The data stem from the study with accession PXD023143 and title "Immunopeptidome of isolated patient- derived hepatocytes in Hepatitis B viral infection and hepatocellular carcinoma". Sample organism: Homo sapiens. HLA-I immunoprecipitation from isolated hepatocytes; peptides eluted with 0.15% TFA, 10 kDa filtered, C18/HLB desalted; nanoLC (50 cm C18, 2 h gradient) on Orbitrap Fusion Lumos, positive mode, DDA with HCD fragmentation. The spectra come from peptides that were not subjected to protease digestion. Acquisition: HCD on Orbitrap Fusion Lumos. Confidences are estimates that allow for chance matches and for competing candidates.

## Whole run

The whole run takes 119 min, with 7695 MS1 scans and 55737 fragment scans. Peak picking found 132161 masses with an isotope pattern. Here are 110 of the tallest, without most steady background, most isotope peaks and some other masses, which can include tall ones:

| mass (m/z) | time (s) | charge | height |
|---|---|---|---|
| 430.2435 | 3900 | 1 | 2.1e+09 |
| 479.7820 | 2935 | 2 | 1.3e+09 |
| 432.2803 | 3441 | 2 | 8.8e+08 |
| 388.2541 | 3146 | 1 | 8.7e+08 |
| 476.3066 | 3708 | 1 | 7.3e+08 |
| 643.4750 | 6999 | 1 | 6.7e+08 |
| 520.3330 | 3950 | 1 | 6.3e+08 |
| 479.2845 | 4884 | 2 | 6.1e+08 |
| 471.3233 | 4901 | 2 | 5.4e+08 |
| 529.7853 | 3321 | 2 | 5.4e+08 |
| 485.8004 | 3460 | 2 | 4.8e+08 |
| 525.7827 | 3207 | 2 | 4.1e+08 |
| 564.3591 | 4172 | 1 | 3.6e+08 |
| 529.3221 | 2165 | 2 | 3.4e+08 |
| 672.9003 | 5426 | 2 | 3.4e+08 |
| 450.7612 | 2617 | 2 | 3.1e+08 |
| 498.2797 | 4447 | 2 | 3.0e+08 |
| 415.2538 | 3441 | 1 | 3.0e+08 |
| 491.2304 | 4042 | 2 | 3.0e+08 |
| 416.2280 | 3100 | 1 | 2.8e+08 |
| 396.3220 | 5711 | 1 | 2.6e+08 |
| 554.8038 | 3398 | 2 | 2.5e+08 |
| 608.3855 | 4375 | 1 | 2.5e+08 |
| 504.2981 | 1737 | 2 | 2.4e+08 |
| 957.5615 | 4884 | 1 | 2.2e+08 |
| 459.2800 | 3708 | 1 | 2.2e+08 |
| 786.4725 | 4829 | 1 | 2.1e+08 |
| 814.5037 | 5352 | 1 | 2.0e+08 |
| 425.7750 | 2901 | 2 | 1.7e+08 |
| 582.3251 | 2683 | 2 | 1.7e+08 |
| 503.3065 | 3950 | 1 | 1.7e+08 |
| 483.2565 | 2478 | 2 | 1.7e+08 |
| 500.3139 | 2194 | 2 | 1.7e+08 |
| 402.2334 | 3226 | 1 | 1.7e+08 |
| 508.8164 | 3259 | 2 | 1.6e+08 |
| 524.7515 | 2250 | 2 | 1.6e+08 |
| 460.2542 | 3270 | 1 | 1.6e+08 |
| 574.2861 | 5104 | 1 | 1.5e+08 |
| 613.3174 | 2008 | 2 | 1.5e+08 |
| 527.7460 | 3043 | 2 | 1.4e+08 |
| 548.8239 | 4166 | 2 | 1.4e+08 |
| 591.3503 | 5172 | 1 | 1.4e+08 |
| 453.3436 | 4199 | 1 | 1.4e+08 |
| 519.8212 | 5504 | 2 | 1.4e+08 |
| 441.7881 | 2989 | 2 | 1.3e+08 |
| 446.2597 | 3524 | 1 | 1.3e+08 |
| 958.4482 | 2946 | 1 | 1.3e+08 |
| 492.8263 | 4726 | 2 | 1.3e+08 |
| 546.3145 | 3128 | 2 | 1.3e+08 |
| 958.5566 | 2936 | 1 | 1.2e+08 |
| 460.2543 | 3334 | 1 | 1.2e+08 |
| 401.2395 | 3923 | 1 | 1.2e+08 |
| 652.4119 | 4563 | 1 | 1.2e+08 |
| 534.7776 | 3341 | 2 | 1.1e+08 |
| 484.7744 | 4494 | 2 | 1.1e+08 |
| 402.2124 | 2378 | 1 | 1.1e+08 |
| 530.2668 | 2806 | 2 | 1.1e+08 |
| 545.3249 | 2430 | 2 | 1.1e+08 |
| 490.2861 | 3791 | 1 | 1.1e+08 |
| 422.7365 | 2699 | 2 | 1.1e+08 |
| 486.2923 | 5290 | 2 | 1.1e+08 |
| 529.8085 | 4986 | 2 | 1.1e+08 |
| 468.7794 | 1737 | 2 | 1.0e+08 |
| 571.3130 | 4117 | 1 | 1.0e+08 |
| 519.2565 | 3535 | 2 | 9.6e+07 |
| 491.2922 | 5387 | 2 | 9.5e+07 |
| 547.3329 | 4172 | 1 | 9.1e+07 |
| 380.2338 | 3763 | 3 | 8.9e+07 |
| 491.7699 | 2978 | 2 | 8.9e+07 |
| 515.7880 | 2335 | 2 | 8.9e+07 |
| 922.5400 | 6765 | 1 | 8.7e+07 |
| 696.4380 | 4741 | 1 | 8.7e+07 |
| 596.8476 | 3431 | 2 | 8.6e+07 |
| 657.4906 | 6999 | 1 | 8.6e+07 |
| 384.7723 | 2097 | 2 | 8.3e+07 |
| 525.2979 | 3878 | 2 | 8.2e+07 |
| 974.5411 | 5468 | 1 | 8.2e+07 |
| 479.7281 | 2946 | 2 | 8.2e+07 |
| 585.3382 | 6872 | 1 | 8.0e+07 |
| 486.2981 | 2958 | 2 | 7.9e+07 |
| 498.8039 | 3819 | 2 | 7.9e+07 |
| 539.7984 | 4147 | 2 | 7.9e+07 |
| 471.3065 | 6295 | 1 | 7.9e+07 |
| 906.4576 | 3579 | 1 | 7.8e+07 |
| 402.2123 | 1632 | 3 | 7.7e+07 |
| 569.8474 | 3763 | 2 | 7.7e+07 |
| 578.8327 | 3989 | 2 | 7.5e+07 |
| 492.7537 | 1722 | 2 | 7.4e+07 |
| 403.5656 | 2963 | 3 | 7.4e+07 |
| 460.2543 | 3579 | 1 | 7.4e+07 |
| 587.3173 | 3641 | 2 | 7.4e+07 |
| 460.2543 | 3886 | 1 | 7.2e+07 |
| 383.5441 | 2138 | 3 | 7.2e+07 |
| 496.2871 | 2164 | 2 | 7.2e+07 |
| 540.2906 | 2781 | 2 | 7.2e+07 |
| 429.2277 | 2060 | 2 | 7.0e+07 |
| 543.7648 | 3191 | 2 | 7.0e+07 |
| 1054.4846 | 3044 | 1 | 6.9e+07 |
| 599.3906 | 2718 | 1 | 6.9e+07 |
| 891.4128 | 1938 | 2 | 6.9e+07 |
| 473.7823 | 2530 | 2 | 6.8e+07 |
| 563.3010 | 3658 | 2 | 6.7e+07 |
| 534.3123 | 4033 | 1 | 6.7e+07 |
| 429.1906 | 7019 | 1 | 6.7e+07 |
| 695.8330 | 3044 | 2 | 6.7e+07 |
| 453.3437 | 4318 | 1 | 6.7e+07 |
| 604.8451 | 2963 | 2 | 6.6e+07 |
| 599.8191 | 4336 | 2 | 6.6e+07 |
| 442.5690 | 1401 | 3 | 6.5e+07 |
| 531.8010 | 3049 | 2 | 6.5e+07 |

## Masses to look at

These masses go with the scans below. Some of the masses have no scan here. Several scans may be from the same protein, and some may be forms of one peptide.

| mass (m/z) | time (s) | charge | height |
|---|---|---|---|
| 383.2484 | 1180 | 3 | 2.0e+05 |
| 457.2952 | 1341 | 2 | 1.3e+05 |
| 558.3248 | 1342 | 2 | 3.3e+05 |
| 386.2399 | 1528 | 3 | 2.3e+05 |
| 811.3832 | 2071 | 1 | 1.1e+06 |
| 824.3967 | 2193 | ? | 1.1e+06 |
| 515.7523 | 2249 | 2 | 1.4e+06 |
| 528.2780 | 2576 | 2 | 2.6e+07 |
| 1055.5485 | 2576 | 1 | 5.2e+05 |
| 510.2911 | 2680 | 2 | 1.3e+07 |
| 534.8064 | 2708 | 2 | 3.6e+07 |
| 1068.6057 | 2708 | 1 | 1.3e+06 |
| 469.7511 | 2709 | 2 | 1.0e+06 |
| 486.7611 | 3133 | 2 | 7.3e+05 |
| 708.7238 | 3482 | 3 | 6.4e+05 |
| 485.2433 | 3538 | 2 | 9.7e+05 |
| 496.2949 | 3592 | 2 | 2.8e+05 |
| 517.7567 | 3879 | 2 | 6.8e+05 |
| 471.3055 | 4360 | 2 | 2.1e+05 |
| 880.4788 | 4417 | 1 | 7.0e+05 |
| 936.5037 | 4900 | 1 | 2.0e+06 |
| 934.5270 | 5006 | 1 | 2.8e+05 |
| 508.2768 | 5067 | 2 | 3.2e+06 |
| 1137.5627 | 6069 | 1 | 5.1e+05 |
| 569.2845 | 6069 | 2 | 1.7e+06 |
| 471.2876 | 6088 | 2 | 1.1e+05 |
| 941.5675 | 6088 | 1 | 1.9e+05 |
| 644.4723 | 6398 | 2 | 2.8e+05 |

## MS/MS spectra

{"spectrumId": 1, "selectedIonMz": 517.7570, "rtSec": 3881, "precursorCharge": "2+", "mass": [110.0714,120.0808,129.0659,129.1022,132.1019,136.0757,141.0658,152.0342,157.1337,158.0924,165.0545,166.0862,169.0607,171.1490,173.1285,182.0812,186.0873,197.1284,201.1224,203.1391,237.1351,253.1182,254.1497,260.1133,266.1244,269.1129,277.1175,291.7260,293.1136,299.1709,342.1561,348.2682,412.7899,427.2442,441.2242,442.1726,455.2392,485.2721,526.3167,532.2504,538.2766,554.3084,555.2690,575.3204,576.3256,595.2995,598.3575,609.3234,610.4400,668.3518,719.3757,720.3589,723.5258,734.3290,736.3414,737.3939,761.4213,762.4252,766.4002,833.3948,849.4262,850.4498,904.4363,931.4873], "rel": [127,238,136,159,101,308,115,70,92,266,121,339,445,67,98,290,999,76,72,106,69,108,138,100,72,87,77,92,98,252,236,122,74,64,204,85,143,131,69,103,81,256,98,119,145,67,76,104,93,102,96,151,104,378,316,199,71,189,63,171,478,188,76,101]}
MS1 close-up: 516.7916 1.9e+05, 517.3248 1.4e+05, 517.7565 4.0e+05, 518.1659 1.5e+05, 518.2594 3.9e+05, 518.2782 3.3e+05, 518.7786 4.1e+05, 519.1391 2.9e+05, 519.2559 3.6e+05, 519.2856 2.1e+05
Likeliest peptide: GQLGFHVNY
Confidence in the match: 0.99
Protein: Signal-induced proliferation-associated 1-like protein 1 (SIPA1L1, O43166)
Marked peaks: {"imm. H": 110.0714, "imm. F": 120.0808, "imm. Y": 136.0757, "a2": 158.0924, "b2-17": 169.0607, "y1": 182.0812, "b2": 186.0873, "b3": 299.1709, "int GFH": 342.1561, "int GFHV": 441.2242, "int LGFH": 455.2392, "y4": 532.2504, "y6": 736.3414, "y7": 849.4262}

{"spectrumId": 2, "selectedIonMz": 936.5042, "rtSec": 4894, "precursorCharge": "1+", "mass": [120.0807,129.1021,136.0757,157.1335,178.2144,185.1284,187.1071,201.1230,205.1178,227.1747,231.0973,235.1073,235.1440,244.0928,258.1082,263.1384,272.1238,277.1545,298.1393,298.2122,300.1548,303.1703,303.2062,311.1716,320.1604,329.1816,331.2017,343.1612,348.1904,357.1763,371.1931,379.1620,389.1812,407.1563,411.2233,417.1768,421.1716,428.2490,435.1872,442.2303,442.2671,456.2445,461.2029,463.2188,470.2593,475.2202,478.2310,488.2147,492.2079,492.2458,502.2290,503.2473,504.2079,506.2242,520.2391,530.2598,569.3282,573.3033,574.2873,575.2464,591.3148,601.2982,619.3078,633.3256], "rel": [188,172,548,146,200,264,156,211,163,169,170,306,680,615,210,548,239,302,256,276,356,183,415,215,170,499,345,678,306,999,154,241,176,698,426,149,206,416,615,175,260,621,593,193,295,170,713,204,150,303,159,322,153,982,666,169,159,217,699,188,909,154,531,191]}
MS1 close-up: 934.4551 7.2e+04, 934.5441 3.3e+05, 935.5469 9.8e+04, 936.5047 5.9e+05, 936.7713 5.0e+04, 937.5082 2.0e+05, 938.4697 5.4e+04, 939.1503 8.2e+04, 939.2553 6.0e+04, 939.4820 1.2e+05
Likeliest peptide: YVGDAILSV
Confidence in the match: 0.99
Protein: Beta-1-syntrophin (SNTB1, Q13884)
Marked peaks: {"imm. Y": 136.0757, "y2-18": 187.1071, "y2": 205.1178, "a2": 235.1440, "int GDA": 244.0928, "b2": 263.1384, "int VGD": 272.1238, "int AIL": 298.2122, "int DAI": 300.1548, "b3": 320.1604, "int VGDA": 343.1612, "int GDAI": 357.1763, "b4-18": 417.1768, "b4": 435.1872, "a5": 478.2310, "b5-18": 488.2147, "b5": 506.2242, "a6": 591.3148, "b6-18": 601.2982, "b6": 619.3078}

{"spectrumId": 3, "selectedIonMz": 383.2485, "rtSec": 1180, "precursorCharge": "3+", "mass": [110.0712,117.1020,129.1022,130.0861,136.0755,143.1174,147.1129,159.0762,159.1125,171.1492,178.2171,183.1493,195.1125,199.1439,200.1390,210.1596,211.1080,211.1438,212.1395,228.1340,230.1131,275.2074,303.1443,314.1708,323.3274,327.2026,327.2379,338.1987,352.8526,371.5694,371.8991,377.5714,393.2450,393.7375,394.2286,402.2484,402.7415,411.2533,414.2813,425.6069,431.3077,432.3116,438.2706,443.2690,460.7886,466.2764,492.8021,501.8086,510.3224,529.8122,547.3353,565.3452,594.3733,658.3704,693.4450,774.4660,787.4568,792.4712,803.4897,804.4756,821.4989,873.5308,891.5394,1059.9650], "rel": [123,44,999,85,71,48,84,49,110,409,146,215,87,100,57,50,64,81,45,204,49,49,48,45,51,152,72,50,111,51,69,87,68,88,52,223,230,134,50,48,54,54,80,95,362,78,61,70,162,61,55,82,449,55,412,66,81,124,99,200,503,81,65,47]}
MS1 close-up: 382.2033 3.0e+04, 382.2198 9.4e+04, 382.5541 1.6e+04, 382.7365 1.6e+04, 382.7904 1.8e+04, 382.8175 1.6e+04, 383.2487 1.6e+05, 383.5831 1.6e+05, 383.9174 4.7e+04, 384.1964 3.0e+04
Likeliest peptide: KVVQVYRKK
Confidence in the match: 0.99
Protein: Ribosomal protein uL24-like (RPL26L1, Q9UNX3) (or a close relative)
Marked peaks: {"y1-18": 129.1022, "y1-17": 130.0861, "imm. Y": 136.0755, "y1": 147.1129, "int VV-28": 171.1492, "int VV": 199.1439, "int VQ-28": 200.1390, "b2-18": 210.1596, "b2-17": 211.1438, "int VQ": 228.1340, "y2": 275.2074, "int VVQ": 327.2026, "b3": 327.2379, "p-17(3+)": 377.5714, "y6-17(2+)": 402.7415, "y6(2+)": 411.2533, "y3-17": 414.2813, "y3": 431.3077, "b4-17": 438.2706, "y7(2+)": 460.7886, "b8-17(2+)": 492.8021, "y8-17(2+)": 501.8086, "y8(2+)": 510.3224, "int VYRK": 547.3353, "y4": 594.3733, "y5": 693.4450, "y6-17": 804.4756, "y6": 821.4989, "b7": 873.5308}

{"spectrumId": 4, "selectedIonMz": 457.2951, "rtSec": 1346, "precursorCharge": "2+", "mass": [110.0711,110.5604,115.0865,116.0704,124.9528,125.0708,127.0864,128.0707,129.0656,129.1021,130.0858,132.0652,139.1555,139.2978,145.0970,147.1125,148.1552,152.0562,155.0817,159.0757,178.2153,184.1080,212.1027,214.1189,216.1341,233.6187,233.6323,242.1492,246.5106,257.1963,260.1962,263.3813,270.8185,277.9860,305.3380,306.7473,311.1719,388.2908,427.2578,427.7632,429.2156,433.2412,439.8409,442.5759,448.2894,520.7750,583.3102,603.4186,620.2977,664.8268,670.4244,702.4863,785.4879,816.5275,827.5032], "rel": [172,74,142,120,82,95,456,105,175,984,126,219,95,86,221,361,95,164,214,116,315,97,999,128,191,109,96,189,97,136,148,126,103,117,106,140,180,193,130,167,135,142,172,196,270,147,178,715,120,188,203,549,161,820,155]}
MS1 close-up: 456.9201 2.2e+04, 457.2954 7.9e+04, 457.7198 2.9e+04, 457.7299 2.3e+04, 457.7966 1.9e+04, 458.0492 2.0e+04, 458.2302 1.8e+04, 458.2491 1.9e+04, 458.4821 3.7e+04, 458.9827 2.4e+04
Likeliest peptide: PNVSKKLK
Confidence in the match: 0.99
Protein: FERM domain-containing protein 4A (FRMD4A, Q9P2Q2)
Marked peaks: {"y1-18": 129.1021, "y1-17": 130.0858, "y1": 147.1125, "a2": 184.1080, "b2": 212.1027, "y2": 260.1962, "b3": 311.1719, "y3": 388.2908, "p-18(2+)": 448.2894, "y5": 603.4186, "y6": 702.4863, "y7": 816.5275}

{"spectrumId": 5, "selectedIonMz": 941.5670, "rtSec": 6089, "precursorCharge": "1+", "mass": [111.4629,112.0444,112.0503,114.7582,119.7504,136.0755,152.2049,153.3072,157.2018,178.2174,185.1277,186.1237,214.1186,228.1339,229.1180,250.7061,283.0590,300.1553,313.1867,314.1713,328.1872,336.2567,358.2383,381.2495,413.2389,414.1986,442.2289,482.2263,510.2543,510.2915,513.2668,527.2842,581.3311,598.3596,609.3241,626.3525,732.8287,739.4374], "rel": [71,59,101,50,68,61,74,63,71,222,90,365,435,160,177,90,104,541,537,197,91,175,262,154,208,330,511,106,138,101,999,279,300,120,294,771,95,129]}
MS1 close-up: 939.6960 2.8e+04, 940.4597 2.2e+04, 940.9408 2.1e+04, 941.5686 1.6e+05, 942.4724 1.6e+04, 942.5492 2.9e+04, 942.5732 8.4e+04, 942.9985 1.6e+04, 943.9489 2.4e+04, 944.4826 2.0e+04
Likeliest peptide: NVVEALIAL
Confidence in the match: 0.90
Alternatives: VENVALLLA, probability 0.05
More than one peptide fits the precursor and some of the fragments.
Protein: Huntingtin-interacting protein K (HYPK, Q9NX55)
Marked peaks, taking the likeliest candidate: {"y2-18": 185.1277, "a2": 186.1237, "b2": 214.1186, "int VE": 229.1180, "int VEA": 300.1553, "b3": 313.1867, "int EAL": 314.1713, "int VVE": 328.1872, "int VEAL": 413.2389, "b4": 442.2289, "b5": 513.2668, "a6": 598.3596, "b6-17": 609.3241, "b6": 626.3525, "b7": 739.4374}

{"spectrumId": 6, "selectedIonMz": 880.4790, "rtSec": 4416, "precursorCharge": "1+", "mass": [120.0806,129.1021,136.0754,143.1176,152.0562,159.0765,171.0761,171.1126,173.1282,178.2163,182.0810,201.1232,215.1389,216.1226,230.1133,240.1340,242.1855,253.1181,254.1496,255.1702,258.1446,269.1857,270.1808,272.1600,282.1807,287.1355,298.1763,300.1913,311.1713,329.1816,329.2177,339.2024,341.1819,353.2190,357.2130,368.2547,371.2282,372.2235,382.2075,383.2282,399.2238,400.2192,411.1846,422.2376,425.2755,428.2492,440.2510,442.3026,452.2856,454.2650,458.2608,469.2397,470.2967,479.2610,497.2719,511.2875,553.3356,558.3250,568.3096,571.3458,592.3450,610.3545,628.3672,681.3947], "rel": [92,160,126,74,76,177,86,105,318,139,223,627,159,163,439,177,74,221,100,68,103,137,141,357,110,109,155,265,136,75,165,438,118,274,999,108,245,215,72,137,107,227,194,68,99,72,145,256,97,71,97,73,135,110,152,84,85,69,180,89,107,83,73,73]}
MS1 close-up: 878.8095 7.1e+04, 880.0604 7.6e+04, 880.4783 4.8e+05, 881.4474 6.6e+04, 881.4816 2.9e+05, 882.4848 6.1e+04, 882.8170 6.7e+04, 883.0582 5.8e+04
Likeliest peptide: SLVGITGAY
Confidence in the match: 0.99
Protein: Transmembrane protein 104 (TMEM104, Q8NE00)
Marked peaks: {"imm. Y": 136.0754, "a2": 173.1282, "y1": 182.0810, "b2": 201.1232, "int TGA": 230.1133, "y2": 253.1181, "int GIT-18": 254.1496, "int LVG": 270.1808, "int GIT": 272.1600, "b3": 300.1913, "int GITG": 329.1816, "a4": 329.2177, "b4-18": 339.2024, "b4": 357.2130, "int VGIT": 371.2282, "y4": 411.1846, "a5": 442.3026, "b5-18": 452.2856, "b5": 470.2967, "b6-18": 553.3356, "b6": 571.3458, "b7-18": 610.3545, "b7": 628.3672, "b8-18": 681.3947}

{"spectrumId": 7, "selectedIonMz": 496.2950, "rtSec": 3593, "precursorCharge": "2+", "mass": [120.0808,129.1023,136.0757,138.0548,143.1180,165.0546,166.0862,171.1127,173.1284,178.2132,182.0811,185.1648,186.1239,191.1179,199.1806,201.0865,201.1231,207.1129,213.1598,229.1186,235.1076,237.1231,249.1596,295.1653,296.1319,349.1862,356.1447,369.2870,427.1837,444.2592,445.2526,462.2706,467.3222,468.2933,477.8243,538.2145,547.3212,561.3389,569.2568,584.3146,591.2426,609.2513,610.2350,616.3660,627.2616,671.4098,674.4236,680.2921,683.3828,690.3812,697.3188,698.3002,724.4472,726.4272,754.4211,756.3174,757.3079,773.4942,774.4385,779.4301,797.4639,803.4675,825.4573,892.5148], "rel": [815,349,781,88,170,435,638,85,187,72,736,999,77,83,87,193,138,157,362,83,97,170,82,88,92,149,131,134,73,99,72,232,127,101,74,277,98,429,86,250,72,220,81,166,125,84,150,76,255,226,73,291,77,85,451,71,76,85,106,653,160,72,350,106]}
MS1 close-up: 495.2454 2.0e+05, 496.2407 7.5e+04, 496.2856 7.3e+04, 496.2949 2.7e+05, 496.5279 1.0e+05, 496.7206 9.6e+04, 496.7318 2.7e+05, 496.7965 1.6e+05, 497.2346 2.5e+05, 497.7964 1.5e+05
Likeliest peptide: VLYGKLVEA
Confidence in the match: 0.98
Protein: Bifunctional 3'-5' exonuclease/ATP-dependent helicase WRN (WRN, Q14191)
Marked peaks: {"imm. Y": 136.0757, "a2": 185.1648, "y2-18": 201.0865, "b2": 213.1598, "int YGK": 349.1862, "int LYGK": 462.2706, "b5": 561.3389, "y6": 616.3660, "b6": 674.4236, "b7": 773.4942, "y7": 779.4301, "y8": 892.5148}
Probably mixed in: RQLGEVAAF [z=2] - y1 166.0862, y2 237.1231, b5 584.3146, b6 683.3828, b7 754.4211, b8 825.4573

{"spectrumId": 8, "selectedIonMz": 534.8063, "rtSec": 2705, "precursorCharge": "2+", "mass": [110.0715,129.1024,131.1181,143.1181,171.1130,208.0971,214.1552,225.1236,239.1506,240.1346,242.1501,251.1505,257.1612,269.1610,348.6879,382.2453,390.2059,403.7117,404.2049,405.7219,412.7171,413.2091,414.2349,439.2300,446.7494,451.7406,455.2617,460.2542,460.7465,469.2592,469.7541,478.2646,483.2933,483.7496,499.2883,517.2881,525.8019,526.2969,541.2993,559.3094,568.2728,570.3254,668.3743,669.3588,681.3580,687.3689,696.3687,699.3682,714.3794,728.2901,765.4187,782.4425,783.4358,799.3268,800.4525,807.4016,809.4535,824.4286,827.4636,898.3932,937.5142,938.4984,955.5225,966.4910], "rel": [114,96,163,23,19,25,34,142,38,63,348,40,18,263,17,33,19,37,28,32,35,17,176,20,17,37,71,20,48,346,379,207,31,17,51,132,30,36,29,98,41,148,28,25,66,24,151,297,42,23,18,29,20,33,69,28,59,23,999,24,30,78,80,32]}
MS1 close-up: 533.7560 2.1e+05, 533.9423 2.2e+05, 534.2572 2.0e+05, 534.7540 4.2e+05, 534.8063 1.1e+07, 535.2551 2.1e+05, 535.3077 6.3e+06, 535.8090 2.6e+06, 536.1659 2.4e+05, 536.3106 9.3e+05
Likeliest peptide: IQKESTLHL
Confidence in the match: 0.99
Protein: Ubiquitin-ribosomal protein eL40 fusion protein (UBA52, P62987) (or a close relative)
Marked peaks: {"imm. H": 110.0715, "a2": 214.1552, "b2-17": 225.1236, "b2": 242.1501, "y2-18": 251.1505, "int QK": 257.1612, "y2": 269.1610, "y3": 382.2453, "y7-17(2+)": 405.7219, "y7(2+)": 414.2349, "int STLH": 439.2300, "b8-18(2+)": 460.2542, "b8-17(2+)": 460.7465, "b8(2+)": 469.2592, "y8-17(2+)": 469.7541, "y8(2+)": 478.2646, "y4": 483.2933, "b4": 499.2883, "p-18(2+)": 525.8019, "p-17(2+)": 526.2969, "y5": 570.3254, "b6-18": 669.3588, "y6-18": 681.3580, "b6": 687.3689, "y6": 699.3682, "b7-18": 782.4425, "b7": 800.4525, "y7-18": 809.4535, "y7": 827.4636, "b8": 937.5142, "y8-17": 938.4984, "y8": 955.5225}

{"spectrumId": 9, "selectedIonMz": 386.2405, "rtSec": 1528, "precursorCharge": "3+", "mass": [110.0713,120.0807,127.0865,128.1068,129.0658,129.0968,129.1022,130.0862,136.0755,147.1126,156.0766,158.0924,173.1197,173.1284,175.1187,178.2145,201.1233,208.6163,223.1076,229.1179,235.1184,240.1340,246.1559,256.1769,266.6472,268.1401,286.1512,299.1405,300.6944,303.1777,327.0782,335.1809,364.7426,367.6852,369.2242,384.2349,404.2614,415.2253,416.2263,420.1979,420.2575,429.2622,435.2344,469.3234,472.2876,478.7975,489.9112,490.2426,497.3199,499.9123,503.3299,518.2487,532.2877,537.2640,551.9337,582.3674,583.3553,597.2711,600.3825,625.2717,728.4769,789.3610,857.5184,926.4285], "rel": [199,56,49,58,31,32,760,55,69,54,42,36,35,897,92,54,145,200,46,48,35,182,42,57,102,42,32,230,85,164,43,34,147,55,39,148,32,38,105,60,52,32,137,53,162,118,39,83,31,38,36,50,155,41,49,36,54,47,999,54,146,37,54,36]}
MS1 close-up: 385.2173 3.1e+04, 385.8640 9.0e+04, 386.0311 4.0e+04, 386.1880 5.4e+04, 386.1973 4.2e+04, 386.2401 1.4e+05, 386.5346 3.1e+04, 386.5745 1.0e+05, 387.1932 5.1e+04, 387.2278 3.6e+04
Likeliest peptide: SIVEKPVTRK
Confidence in the match: 0.99
Protein: Msx2-interacting protein (SPEN, Q96T58)
Marked peaks: {"y1-18": 129.1022, "y1-17": 130.0862, "y1": 147.1126, "a2": 173.1284, "b2": 201.1233, "int VE": 229.1179, "y5(2+)": 300.6944, "y6(2+)": 364.7426, "y3": 404.2614, "y7-18(2+)": 420.2575, "y7(2+)": 429.2622, "y8(2+)": 478.7975, "y4": 503.3299, "y5-18": 582.3674, "y5-17": 583.3553, "y5": 600.3825, "y6": 728.4769, "y7": 857.5184}

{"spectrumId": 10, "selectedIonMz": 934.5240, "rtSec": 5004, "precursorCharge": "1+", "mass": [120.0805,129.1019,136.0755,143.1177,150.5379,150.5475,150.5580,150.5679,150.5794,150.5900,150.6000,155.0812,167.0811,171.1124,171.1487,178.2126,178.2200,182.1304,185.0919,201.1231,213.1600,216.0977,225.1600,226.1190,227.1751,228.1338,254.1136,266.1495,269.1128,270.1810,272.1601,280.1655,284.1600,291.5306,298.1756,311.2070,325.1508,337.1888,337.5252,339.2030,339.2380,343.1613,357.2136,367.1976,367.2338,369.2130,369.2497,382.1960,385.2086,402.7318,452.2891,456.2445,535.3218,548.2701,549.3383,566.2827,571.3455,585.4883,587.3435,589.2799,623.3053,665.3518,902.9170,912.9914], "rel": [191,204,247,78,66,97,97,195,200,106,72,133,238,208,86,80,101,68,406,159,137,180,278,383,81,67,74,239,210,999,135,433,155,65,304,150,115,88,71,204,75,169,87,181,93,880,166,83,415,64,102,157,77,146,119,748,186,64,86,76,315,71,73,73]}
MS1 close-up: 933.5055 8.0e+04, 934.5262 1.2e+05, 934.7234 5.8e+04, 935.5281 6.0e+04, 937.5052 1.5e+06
Likeliest peptide: GLVVPSISY
Confidence in the match: 0.99
Protein: Enhancer of mRNA-decapping protein 3 (EDC3, Q96F86)
Marked peaks: {"imm. Y": 136.0755, "a2": 143.1177, "b2": 171.1124, "int VPS-18": 266.1495, "y2": 269.1128, "b3": 270.1810, "int PSI-18": 280.1655, "int VPS": 284.1600, "int PSI": 298.1756, "b4": 369.2497, "y3": 382.1960, "int PSIS": 385.2086, "b6-18": 535.3218, "y5-18": 548.2701, "y5": 566.2827, "y6": 665.3518}

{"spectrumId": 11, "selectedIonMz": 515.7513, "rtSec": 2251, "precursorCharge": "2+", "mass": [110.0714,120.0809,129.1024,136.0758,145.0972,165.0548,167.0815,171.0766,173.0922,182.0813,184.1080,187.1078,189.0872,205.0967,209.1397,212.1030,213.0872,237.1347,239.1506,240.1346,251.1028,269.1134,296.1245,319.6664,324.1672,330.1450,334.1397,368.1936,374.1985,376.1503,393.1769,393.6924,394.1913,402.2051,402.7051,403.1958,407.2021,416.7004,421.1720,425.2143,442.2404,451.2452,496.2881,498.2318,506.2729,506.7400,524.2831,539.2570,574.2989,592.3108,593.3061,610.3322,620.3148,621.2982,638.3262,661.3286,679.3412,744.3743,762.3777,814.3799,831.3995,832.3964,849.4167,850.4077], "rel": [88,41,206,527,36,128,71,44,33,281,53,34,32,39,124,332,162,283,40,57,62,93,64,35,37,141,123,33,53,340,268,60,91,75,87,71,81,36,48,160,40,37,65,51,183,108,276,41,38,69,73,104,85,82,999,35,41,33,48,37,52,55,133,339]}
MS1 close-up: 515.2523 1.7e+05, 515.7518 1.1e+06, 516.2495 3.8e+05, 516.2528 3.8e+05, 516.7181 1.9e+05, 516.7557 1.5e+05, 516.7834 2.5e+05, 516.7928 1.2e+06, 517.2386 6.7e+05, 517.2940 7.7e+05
Likeliest peptide: HVSTVNPNY
Confidence in the match: 0.99
Protein: Homeobox protein Hox-B4 (HOXB4, P17483) (or a close relative)
Marked peaks: {"imm. H": 110.0714, "imm. Y": 136.0758, "int ST-18": 171.0766, "y1": 182.0813, "int NP-28": 184.1080, "int VS": 187.1078, "int ST": 189.0872, "a2": 209.1397, "int NP": 212.1030, "b2": 237.1347, "y2": 296.1245, "b6(2+)": 319.6664, "b3": 324.1672, "b7(2+)": 368.1936, "y3-17": 376.1503, "y3": 393.1769, "b4-18": 407.2021, "b8-17(2+)": 416.7004, "b4": 425.2143, "a5": 496.2881, "b5-18": 506.2729, "b5": 524.2831, "a6": 610.3322, "b6-18": 620.3148, "b6-17": 621.2982, "b6": 638.3262, "b8-17": 832.3964, "b8": 849.4167}

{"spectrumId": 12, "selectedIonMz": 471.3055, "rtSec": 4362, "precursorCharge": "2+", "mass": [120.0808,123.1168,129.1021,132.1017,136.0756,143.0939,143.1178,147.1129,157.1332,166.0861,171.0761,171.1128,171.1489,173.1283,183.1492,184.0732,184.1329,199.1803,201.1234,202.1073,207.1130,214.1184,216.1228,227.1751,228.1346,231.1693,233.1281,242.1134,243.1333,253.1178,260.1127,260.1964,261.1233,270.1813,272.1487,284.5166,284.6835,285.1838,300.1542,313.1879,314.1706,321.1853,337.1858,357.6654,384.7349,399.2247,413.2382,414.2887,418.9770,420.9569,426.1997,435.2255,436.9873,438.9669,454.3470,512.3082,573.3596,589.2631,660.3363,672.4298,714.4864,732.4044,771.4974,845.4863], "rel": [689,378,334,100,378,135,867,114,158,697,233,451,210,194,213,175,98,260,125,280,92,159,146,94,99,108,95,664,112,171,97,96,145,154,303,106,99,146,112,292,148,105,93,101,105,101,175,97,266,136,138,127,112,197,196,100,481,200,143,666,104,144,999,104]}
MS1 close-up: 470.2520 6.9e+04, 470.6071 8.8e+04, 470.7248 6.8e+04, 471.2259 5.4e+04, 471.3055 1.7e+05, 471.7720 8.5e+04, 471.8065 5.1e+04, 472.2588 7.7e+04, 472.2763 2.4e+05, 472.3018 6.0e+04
Likeliest peptide: no confident match

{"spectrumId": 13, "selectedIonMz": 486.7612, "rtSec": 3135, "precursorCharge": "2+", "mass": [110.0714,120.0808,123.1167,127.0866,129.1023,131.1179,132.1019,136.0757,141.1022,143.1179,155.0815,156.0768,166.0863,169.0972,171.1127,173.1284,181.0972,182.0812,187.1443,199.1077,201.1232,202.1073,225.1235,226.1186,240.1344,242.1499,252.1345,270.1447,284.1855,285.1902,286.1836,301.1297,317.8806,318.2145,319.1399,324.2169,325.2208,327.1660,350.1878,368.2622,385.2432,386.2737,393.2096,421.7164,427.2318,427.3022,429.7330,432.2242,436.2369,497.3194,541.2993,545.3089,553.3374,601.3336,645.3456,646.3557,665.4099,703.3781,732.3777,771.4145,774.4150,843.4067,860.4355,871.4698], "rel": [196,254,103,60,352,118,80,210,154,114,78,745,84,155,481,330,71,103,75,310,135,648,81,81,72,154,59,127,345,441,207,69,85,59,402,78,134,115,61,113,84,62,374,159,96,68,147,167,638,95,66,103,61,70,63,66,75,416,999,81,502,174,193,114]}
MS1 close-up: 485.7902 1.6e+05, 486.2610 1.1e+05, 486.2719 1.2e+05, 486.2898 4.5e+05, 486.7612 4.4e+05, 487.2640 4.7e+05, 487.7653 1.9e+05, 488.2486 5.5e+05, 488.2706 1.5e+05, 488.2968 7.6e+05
Likeliest peptide: TPAGTILYH
Confidence in the match: 0.99
Protein: Argininosuccinate synthase (ASS1, P00966)
Marked peaks: {"imm. H": 110.0714, "imm. Y": 136.0757, "int PA-28": 141.1022, "y1": 156.0768, "int PA": 169.0972, "a2": 171.1127, "b2-18": 181.0972, "b2": 199.1077, "int PAG": 226.1186, "a3": 242.1499, "b3-18": 252.1345, "b3": 270.1447, "y2-18": 301.1297, "y2": 319.1399, "b4": 327.1660, "int GTIL": 385.2432, "y8-18(2+)": 427.2318, "y3": 432.2242, "y8(2+)": 436.2369, "b6": 541.2993, "y4": 545.3089, "int PAGTIL": 553.3374, "y5": 646.3557, "y6": 703.3781, "y7": 774.4150, "y8": 871.4698}

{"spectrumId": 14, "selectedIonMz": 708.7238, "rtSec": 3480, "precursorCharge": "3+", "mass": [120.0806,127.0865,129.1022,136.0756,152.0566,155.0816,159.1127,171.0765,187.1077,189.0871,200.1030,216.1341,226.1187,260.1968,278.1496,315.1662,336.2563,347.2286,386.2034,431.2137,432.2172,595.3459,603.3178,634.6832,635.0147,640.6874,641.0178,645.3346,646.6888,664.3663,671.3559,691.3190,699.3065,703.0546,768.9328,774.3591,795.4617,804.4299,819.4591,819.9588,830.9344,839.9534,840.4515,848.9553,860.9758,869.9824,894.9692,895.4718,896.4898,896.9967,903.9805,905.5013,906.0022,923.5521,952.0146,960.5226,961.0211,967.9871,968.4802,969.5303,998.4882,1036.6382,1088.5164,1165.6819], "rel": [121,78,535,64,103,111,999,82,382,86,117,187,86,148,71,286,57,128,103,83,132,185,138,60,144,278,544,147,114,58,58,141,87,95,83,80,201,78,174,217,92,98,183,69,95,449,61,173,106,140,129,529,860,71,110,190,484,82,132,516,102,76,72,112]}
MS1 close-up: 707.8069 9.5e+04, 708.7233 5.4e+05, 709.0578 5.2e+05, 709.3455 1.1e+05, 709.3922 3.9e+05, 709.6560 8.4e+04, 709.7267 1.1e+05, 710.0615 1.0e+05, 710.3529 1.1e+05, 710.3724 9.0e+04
Likeliest peptide: SVQATTENKELKTVTFSKL
Confidence in the match: 0.99
Protein: Delta(3,5)-Delta(2,4)-dienoyl-CoA isomerase, mitochondrial (ECH1, Q13011)
Marked peaks: {"imm. F": 120.0806, "a2": 159.1127, "b2": 187.1077, "int QA": 200.1030, "int SK": 216.1341, "y2": 260.1968, "b3": 315.1662, "y3": 347.2286, "b4": 386.2034, "y5": 595.3459, "y17(3+)": 646.6888, "y13(2+)": 768.9328, "y7": 795.4617, "y14(2+)": 819.4591, "y14(2+) 13C": 819.9588, "y15-18(2+)": 860.9758, "y15(2+)": 869.9824, "y16-18(2+)": 896.4898, "y16-18(2+) 13C": 896.9967, "y16(2+)": 905.5013, "y16(2+) 13C": 906.0022, "y8": 923.5521, "y17-18(2+)": 960.5226, "y17-17(2+)": 961.0211, "y17(2+)": 969.5303, "y9": 1036.6382, "b10": 1088.5164, "y10": 1165.6819}

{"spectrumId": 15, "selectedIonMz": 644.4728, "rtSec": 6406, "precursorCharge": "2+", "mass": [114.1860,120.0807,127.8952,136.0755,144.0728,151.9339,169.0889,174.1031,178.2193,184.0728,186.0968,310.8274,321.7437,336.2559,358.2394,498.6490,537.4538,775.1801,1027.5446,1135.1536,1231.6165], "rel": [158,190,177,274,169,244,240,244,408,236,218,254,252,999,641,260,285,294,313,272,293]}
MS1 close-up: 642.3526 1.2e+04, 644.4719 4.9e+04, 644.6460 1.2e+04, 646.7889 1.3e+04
Likeliest peptide: unassigned

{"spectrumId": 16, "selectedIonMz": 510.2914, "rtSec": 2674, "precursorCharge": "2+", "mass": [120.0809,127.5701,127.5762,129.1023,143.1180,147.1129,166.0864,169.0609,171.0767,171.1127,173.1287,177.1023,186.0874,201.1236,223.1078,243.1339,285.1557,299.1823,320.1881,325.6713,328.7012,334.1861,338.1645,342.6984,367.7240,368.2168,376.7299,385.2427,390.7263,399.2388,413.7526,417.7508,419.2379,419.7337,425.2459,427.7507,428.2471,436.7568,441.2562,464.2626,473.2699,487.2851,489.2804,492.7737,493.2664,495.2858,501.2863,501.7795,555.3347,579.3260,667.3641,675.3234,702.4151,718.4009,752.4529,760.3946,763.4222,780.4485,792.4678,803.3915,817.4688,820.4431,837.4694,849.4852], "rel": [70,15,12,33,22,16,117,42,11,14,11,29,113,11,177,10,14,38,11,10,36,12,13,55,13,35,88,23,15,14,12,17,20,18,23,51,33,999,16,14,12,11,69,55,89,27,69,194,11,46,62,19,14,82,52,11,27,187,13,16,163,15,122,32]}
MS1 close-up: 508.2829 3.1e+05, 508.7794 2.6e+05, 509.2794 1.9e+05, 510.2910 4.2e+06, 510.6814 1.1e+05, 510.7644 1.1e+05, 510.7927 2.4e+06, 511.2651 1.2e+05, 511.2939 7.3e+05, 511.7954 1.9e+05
Likeliest peptide: GQVRRSLGF
Confidence in the match: 0.99
Protein: Complement C1q subcomponent subunit A (C1QA, P02745)
Marked peaks: {"imm. F": 120.0809, "int LG-28": 143.1180, "y1": 166.0864, "b2-17": 169.0609, "int LG": 171.1127, "int SL-28": 173.1287, "b2": 186.0874, "int SL": 201.1236, "y2": 223.1078, "b3": 285.1557, "b5(2+)": 299.1823, "b6-17(2+)": 334.1861, "b6(2+)": 342.6984, "y6(2+)": 368.2168, "b7-17(2+)": 390.7263, "b7(2+)": 399.2388, "y7(2+)": 417.7508, "b8-17(2+)": 419.2379, "b8(2+)": 427.7507, "b4": 441.2562, "y8-17(2+)": 473.2699, "p-18(2+)": 501.2863, "p-17(2+)": 501.7795, "y5": 579.3260, "b6-17": 667.3641, "y6-17": 718.4009, "b7-17": 780.4485, "y7-17": 817.4688, "b8-17": 837.4694}

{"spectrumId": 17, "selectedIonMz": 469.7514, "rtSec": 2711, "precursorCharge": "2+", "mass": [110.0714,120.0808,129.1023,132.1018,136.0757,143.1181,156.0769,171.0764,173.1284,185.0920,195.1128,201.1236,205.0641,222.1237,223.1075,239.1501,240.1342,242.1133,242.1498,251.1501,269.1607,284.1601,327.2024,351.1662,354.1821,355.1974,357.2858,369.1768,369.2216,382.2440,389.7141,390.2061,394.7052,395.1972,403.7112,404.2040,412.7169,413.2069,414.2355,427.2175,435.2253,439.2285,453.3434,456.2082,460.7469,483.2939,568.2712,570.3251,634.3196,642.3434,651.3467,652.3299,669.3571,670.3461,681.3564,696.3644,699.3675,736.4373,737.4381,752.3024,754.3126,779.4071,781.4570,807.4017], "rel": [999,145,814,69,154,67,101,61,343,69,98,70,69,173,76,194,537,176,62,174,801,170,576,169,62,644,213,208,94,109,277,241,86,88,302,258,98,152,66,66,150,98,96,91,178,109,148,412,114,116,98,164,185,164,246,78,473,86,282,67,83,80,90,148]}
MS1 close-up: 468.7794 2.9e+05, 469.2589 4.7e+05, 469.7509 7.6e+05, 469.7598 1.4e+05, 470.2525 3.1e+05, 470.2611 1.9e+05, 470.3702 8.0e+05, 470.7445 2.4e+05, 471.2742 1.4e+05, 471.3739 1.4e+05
Compared with scan 8, the neutral mass is about 130.11 Da lighter. Recurring here: scan 8's y2, y3, y4, y5, y6 and y7(2+). Moved by the same mass, divided by the ion's charge: that scan's b4 to 369.1768 (b3 here), b7 to 670.3461 (b6 here), b8 to 807.4017 (b7 here), b8(2+) to 404.2040 (b7(2+) here).
Likeliest peptide: [-17.0265]-QKESTLHL
Confidence in the match: 0.99
Protein: Ubiquitin-ribosomal protein eL40 fusion protein (UBA52, P62987) (or a close relative)
Marked peaks: {"imm. H": 110.0714, "y1": 132.1018, "b2-18": 222.1237, "b2-17": 223.1075, "b2": 240.1342, "y4(2+)": 242.1498, "y2-18": 251.1501, "y2": 269.1607, "b3-18": 351.1662, "b3": 369.1768, "y3": 382.2440, "b7-18(2+)": 395.1972, "b7(2+)": 404.2040, "y7(2+)": 414.2355, "int STLH": 439.2285, "b4": 456.2082, "p-18(2+)": 460.7469, "y4": 483.2939, "y5": 570.3251, "a6": 642.3434, "b6-18": 652.3299, "b6": 670.3461, "y6-18": 681.3564, "y6": 699.3675, "a7": 779.4071, "b7": 807.4017}

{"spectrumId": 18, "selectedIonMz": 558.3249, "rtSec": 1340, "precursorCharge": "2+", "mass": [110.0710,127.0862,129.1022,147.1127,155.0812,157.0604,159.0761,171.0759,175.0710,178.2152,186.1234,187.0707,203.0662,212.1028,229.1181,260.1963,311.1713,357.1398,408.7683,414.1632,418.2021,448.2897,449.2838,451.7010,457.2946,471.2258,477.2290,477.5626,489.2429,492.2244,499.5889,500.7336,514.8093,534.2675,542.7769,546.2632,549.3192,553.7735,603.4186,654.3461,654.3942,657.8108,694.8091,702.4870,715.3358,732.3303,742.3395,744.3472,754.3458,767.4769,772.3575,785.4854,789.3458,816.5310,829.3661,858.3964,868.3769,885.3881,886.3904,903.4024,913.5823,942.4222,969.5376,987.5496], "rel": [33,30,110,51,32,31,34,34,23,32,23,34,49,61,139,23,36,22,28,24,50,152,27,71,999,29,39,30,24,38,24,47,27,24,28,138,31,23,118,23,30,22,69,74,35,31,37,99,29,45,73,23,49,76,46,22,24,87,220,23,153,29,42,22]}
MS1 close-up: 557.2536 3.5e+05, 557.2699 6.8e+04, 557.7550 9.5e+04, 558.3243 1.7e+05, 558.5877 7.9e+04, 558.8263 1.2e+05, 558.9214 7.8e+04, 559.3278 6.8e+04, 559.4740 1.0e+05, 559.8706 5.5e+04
Relative to scan 4, this peptide measures about 202.06 Da heavier. The peaks in common include that scan's y1, y2, y5, y6 and y7. Shifted by that mass: that scan's b2 to 414.1632 (b4 here).
Likeliest peptide: SDPNVSKKLK
Confidence in the match: 0.99
Protein: FERM domain-containing protein 4A (FRMD4A, Q9P2Q2)
Marked peaks: {"y1-18": 129.1022, "y1": 147.1127, "a2": 175.0710, "b2": 203.0662, "int PN": 212.1028, "y2": 260.1963, "int PNV": 311.1713, "y7(2+)": 408.7683, "b4": 414.1632, "y8-18(2+)": 448.2897, "y8(2+)": 457.2946, "y9(2+)": 514.8093, "p-18(2+)": 549.3192, "y5": 603.4186, "int PNVSKK": 654.3942, "y6": 702.4870, "y7": 816.5310, "y8": 913.5823, "b9": 969.5376}

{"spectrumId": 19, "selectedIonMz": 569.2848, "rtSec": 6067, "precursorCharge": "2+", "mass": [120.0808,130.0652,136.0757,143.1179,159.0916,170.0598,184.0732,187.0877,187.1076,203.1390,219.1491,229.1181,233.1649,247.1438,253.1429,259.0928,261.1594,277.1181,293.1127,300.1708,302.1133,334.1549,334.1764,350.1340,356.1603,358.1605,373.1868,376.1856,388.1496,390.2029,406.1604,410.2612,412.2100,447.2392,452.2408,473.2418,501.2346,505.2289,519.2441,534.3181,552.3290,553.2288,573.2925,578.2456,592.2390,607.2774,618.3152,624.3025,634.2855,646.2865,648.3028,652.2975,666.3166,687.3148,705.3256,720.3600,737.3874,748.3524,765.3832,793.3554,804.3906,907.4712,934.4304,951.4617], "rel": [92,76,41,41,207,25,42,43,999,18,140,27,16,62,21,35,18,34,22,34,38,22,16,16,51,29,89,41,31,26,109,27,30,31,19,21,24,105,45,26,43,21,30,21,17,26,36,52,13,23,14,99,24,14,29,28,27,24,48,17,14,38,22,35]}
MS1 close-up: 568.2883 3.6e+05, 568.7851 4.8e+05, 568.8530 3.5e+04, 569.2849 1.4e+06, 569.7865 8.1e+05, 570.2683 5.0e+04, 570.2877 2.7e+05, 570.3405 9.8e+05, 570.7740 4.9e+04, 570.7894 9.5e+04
Likeliest peptide: FVEEFIWPA
Confidence in the match: 0.99
Protein: Argininosuccinate synthase (ASS1, P00966)
Marked peaks: {"imm. F": 120.0808, "imm. W": 159.0916, "y2": 187.1076, "a2": 219.1491, "int VE": 229.1181, "int FI-28": 233.1649, "b2": 247.1438, "int EE": 259.0928, "int FI": 261.1594, "int EF": 277.1181, "int IW": 300.1708, "int VEE": 358.1605, "y3": 373.1868, "b3": 376.1856, "int EEF-18": 388.1496, "int EFI": 390.2029, "int EEF": 406.1604, "int FIW": 447.2392, "b4": 505.2289, "int EEFI": 519.2441, "a5": 624.3025, "b5-18": 634.2855, "b5": 652.2975, "a6": 737.3874, "b6": 765.3832, "b7": 951.4617}

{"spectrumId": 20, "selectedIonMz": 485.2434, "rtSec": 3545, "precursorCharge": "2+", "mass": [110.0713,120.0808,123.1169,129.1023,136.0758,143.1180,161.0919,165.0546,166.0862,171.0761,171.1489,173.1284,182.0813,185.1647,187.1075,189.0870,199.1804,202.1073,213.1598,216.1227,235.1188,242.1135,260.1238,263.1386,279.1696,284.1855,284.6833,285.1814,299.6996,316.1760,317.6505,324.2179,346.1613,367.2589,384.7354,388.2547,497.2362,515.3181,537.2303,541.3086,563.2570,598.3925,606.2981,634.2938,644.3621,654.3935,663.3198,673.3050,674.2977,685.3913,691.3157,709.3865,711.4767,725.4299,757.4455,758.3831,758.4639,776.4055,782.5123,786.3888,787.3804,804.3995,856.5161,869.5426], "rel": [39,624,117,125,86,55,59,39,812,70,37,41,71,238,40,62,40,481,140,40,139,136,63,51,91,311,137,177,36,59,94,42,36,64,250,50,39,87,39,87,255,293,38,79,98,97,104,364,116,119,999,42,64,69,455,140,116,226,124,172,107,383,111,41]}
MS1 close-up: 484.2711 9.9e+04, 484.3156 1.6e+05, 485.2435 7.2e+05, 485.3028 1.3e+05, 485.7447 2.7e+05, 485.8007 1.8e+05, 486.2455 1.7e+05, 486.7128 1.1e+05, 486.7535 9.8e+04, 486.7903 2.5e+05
Likeliest peptide: HPVDNAGLF
Confidence in the match: 0.99
Protein: ATP-binding cassette sub-family C member 5 (ABCC5, O15440)
Marked peaks: {"imm. H": 110.0713, "imm. F": 120.0808, "y1": 166.0862, "b2": 235.1188, "y2": 279.1696, "b3-18": 316.1760, "b6(2+)": 317.6505, "b7(2+)": 346.1613, "int PVDNA": 497.2362, "b5": 563.2570, "a6": 606.2981, "b6": 634.2938, "a7": 663.3198, "b7-18": 673.3050, "b7": 691.3157, "a8": 776.4055, "b8-18": 786.3888, "b8-17": 787.3804, "b8": 804.3995}

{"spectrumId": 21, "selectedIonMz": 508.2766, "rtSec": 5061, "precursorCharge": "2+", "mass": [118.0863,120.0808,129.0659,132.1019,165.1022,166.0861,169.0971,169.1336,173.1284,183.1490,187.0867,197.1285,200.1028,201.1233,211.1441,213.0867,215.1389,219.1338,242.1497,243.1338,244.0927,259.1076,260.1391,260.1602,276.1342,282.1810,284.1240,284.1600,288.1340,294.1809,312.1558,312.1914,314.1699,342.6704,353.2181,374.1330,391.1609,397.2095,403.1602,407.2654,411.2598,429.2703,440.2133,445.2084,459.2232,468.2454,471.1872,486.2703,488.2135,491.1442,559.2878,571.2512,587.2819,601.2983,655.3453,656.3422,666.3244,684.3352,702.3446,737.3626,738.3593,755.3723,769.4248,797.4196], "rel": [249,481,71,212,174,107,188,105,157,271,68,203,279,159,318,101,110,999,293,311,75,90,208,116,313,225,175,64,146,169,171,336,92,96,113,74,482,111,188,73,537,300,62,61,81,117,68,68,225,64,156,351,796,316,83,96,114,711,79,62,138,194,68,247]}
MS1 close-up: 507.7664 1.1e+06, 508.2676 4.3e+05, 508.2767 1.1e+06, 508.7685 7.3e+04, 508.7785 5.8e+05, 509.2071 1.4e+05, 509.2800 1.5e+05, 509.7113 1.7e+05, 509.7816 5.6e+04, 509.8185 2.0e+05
Likeliest peptide: FQDPVPLTV
Confidence in the match: 0.99
Protein: Transcription intermediary factor 1-alpha (TRIM24, O15164)
Marked peaks: {"y1": 118.0863, "imm. F": 120.0808, "int PV-28": 169.1336, "int PL-28": 183.1490, "int PV": 197.1285, "y2-18": 201.1233, "int PL": 211.1441, "int DP": 213.0867, "int LT": 215.1389, "y2": 219.1338, "int QD": 244.0927, "b2-17": 259.1076, "b2": 276.1342, "int PVP": 294.1809, "int DPV": 312.1558, "int PLT": 312.1914, "b3-17": 374.1330, "b3": 391.1609, "int PVPL": 407.2654, "y4-18": 411.2598, "y4": 429.2703, "int QDPV": 440.2133, "b4-17": 471.1872, "b4": 488.2135, "a5": 559.2878, "b5": 587.2819, "a6": 656.3422, "b6-18": 666.3244, "b6": 684.3352, "a7": 769.4248, "b7": 797.4196}

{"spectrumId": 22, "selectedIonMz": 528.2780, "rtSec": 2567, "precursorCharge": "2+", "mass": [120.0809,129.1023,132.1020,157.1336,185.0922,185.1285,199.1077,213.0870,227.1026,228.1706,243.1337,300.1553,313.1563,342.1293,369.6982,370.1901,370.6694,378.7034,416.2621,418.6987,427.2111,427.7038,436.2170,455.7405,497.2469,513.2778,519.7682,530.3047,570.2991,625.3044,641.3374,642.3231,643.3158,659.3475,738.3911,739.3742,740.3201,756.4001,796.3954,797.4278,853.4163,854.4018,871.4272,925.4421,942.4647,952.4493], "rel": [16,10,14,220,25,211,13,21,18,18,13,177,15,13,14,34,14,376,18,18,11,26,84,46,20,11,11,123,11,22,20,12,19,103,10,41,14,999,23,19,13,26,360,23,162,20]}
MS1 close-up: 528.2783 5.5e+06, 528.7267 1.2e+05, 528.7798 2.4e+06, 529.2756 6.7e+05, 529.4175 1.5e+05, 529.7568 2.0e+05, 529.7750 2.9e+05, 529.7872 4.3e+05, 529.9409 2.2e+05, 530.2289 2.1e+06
Likeliest peptide: LADPENRQL
Confidence in the match: 0.99
Protein: Beta-1-syntrophin (SNTB1, Q13884)
Marked peaks: {"y1": 132.1020, "a2": 157.1336, "int DP-28": 185.0922, "b2": 185.1285, "int PE-28": 199.1077, "int DP": 213.0870, "int PE": 227.1026, "y2-17": 243.1337, "b3": 300.1553, "int DPE": 342.1293, "y6-18(2+)": 369.6982, "y6-17(2+)": 370.1901, "y6(2+)": 378.7034, "y3": 416.2621, "y7-18(2+)": 427.2111, "y7-17(2+)": 427.7038, "y7(2+)": 436.2170, "int PENR": 497.2469, "y4-17": 513.2778, "p-17(2+)": 519.7682, "y4": 530.3047, "int PENRQ": 625.3044, "y5-18": 641.3374, "y5-17": 642.3231, "y5": 659.3475, "y6-18": 738.3911, "y6-17": 739.3742, "y6": 756.4001, "b7": 796.3954, "y7-18": 853.4163, "y7-17": 854.4018, "y7": 871.4272, "y8-17": 925.4421, "y8": 942.4647}

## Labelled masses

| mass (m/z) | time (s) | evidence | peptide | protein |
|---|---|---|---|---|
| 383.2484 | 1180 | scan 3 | KVVQVYRKK | RPL26L1 (or a close relative) |
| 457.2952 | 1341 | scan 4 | PNVSKKLK | FRMD4A |
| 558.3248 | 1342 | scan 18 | SDPNVSKKLK | FRMD4A |
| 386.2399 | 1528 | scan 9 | SIVEKPVTRK | SPEN |
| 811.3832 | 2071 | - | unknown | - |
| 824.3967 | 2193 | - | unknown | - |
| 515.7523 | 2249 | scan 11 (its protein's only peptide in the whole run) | HVSTVNPNY | HOXB4 (or a close relative) (rests on one peptide) |
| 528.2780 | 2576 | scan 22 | LADPENRQL | SNTB1 |
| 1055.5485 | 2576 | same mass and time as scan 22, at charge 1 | LADPENRQL | SNTB1 |
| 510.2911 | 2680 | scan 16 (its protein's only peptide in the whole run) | GQVRRSLGF | C1QA (rests on one peptide) |
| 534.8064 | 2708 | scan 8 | IQKESTLHL | UBA52 (or a close relative) |
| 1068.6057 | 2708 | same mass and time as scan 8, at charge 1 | IQKESTLHL | UBA52 (or a close relative) |
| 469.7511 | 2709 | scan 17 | [-17.0265]-QKESTLHL | UBA52 (or a close relative) |
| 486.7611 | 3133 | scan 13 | TPAGTILYH | ASS1 |
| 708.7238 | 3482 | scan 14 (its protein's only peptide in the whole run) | SVQATTENKELKTVTFSKL | ECH1 (rests on one peptide) |
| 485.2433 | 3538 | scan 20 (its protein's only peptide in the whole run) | HPVDNAGLF | ABCC5 (rests on one peptide) |
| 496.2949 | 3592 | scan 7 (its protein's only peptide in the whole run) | VLYGKLVEA | WRN (rests on one peptide) |
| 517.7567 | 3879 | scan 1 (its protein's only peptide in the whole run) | GQLGFHVNY | SIPA1L1 (rests on one peptide) |
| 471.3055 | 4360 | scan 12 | unknown | - |
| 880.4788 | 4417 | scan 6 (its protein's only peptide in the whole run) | SLVGITGAY | TMEM104 (rests on one peptide) |
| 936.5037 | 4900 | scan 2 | YVGDAILSV | SNTB1 |
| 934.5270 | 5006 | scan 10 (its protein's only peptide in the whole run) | GLVVPSISY | EDC3 (rests on one peptide) |
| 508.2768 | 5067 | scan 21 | FQDPVPLTV | TRIM24 |
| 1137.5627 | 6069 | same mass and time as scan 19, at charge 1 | FVEEFIWPA | ASS1 |
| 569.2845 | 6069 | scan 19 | FVEEFIWPA | ASS1 |
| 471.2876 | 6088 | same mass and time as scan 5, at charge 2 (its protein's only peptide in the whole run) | NVVEALIAL | HYPK (rests on one peptide) |
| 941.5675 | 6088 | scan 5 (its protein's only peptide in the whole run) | NVVEALIAL | HYPK (rests on one peptide) |
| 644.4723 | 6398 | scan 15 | unknown | - |

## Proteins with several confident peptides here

- Scans 2 and 22: 2 peptides of Beta-1-syntrophin (SNTB1, Q13884). These scans cover residues 155-163 and 257-265 of its 538 residues.
- Scans 4 and 18: 2 peptides of FERM domain-containing protein 4A (FRMD4A, Q9P2Q2). These scans cover residues 484-493 of its 1039 residues.
- Scans 8 and 17: 2 peptides of Ubiquitin-ribosomal protein eL40 fusion protein (UBA52, P62987). These scans cover residues 61-69 of its 128 residues. Each could also come from a close relative.
- Scans 13 and 19: 2 peptides of Argininosuccinate synthase (ASS1, P00966). These scans cover residues 68-76 and 284-292 of its 412 residues.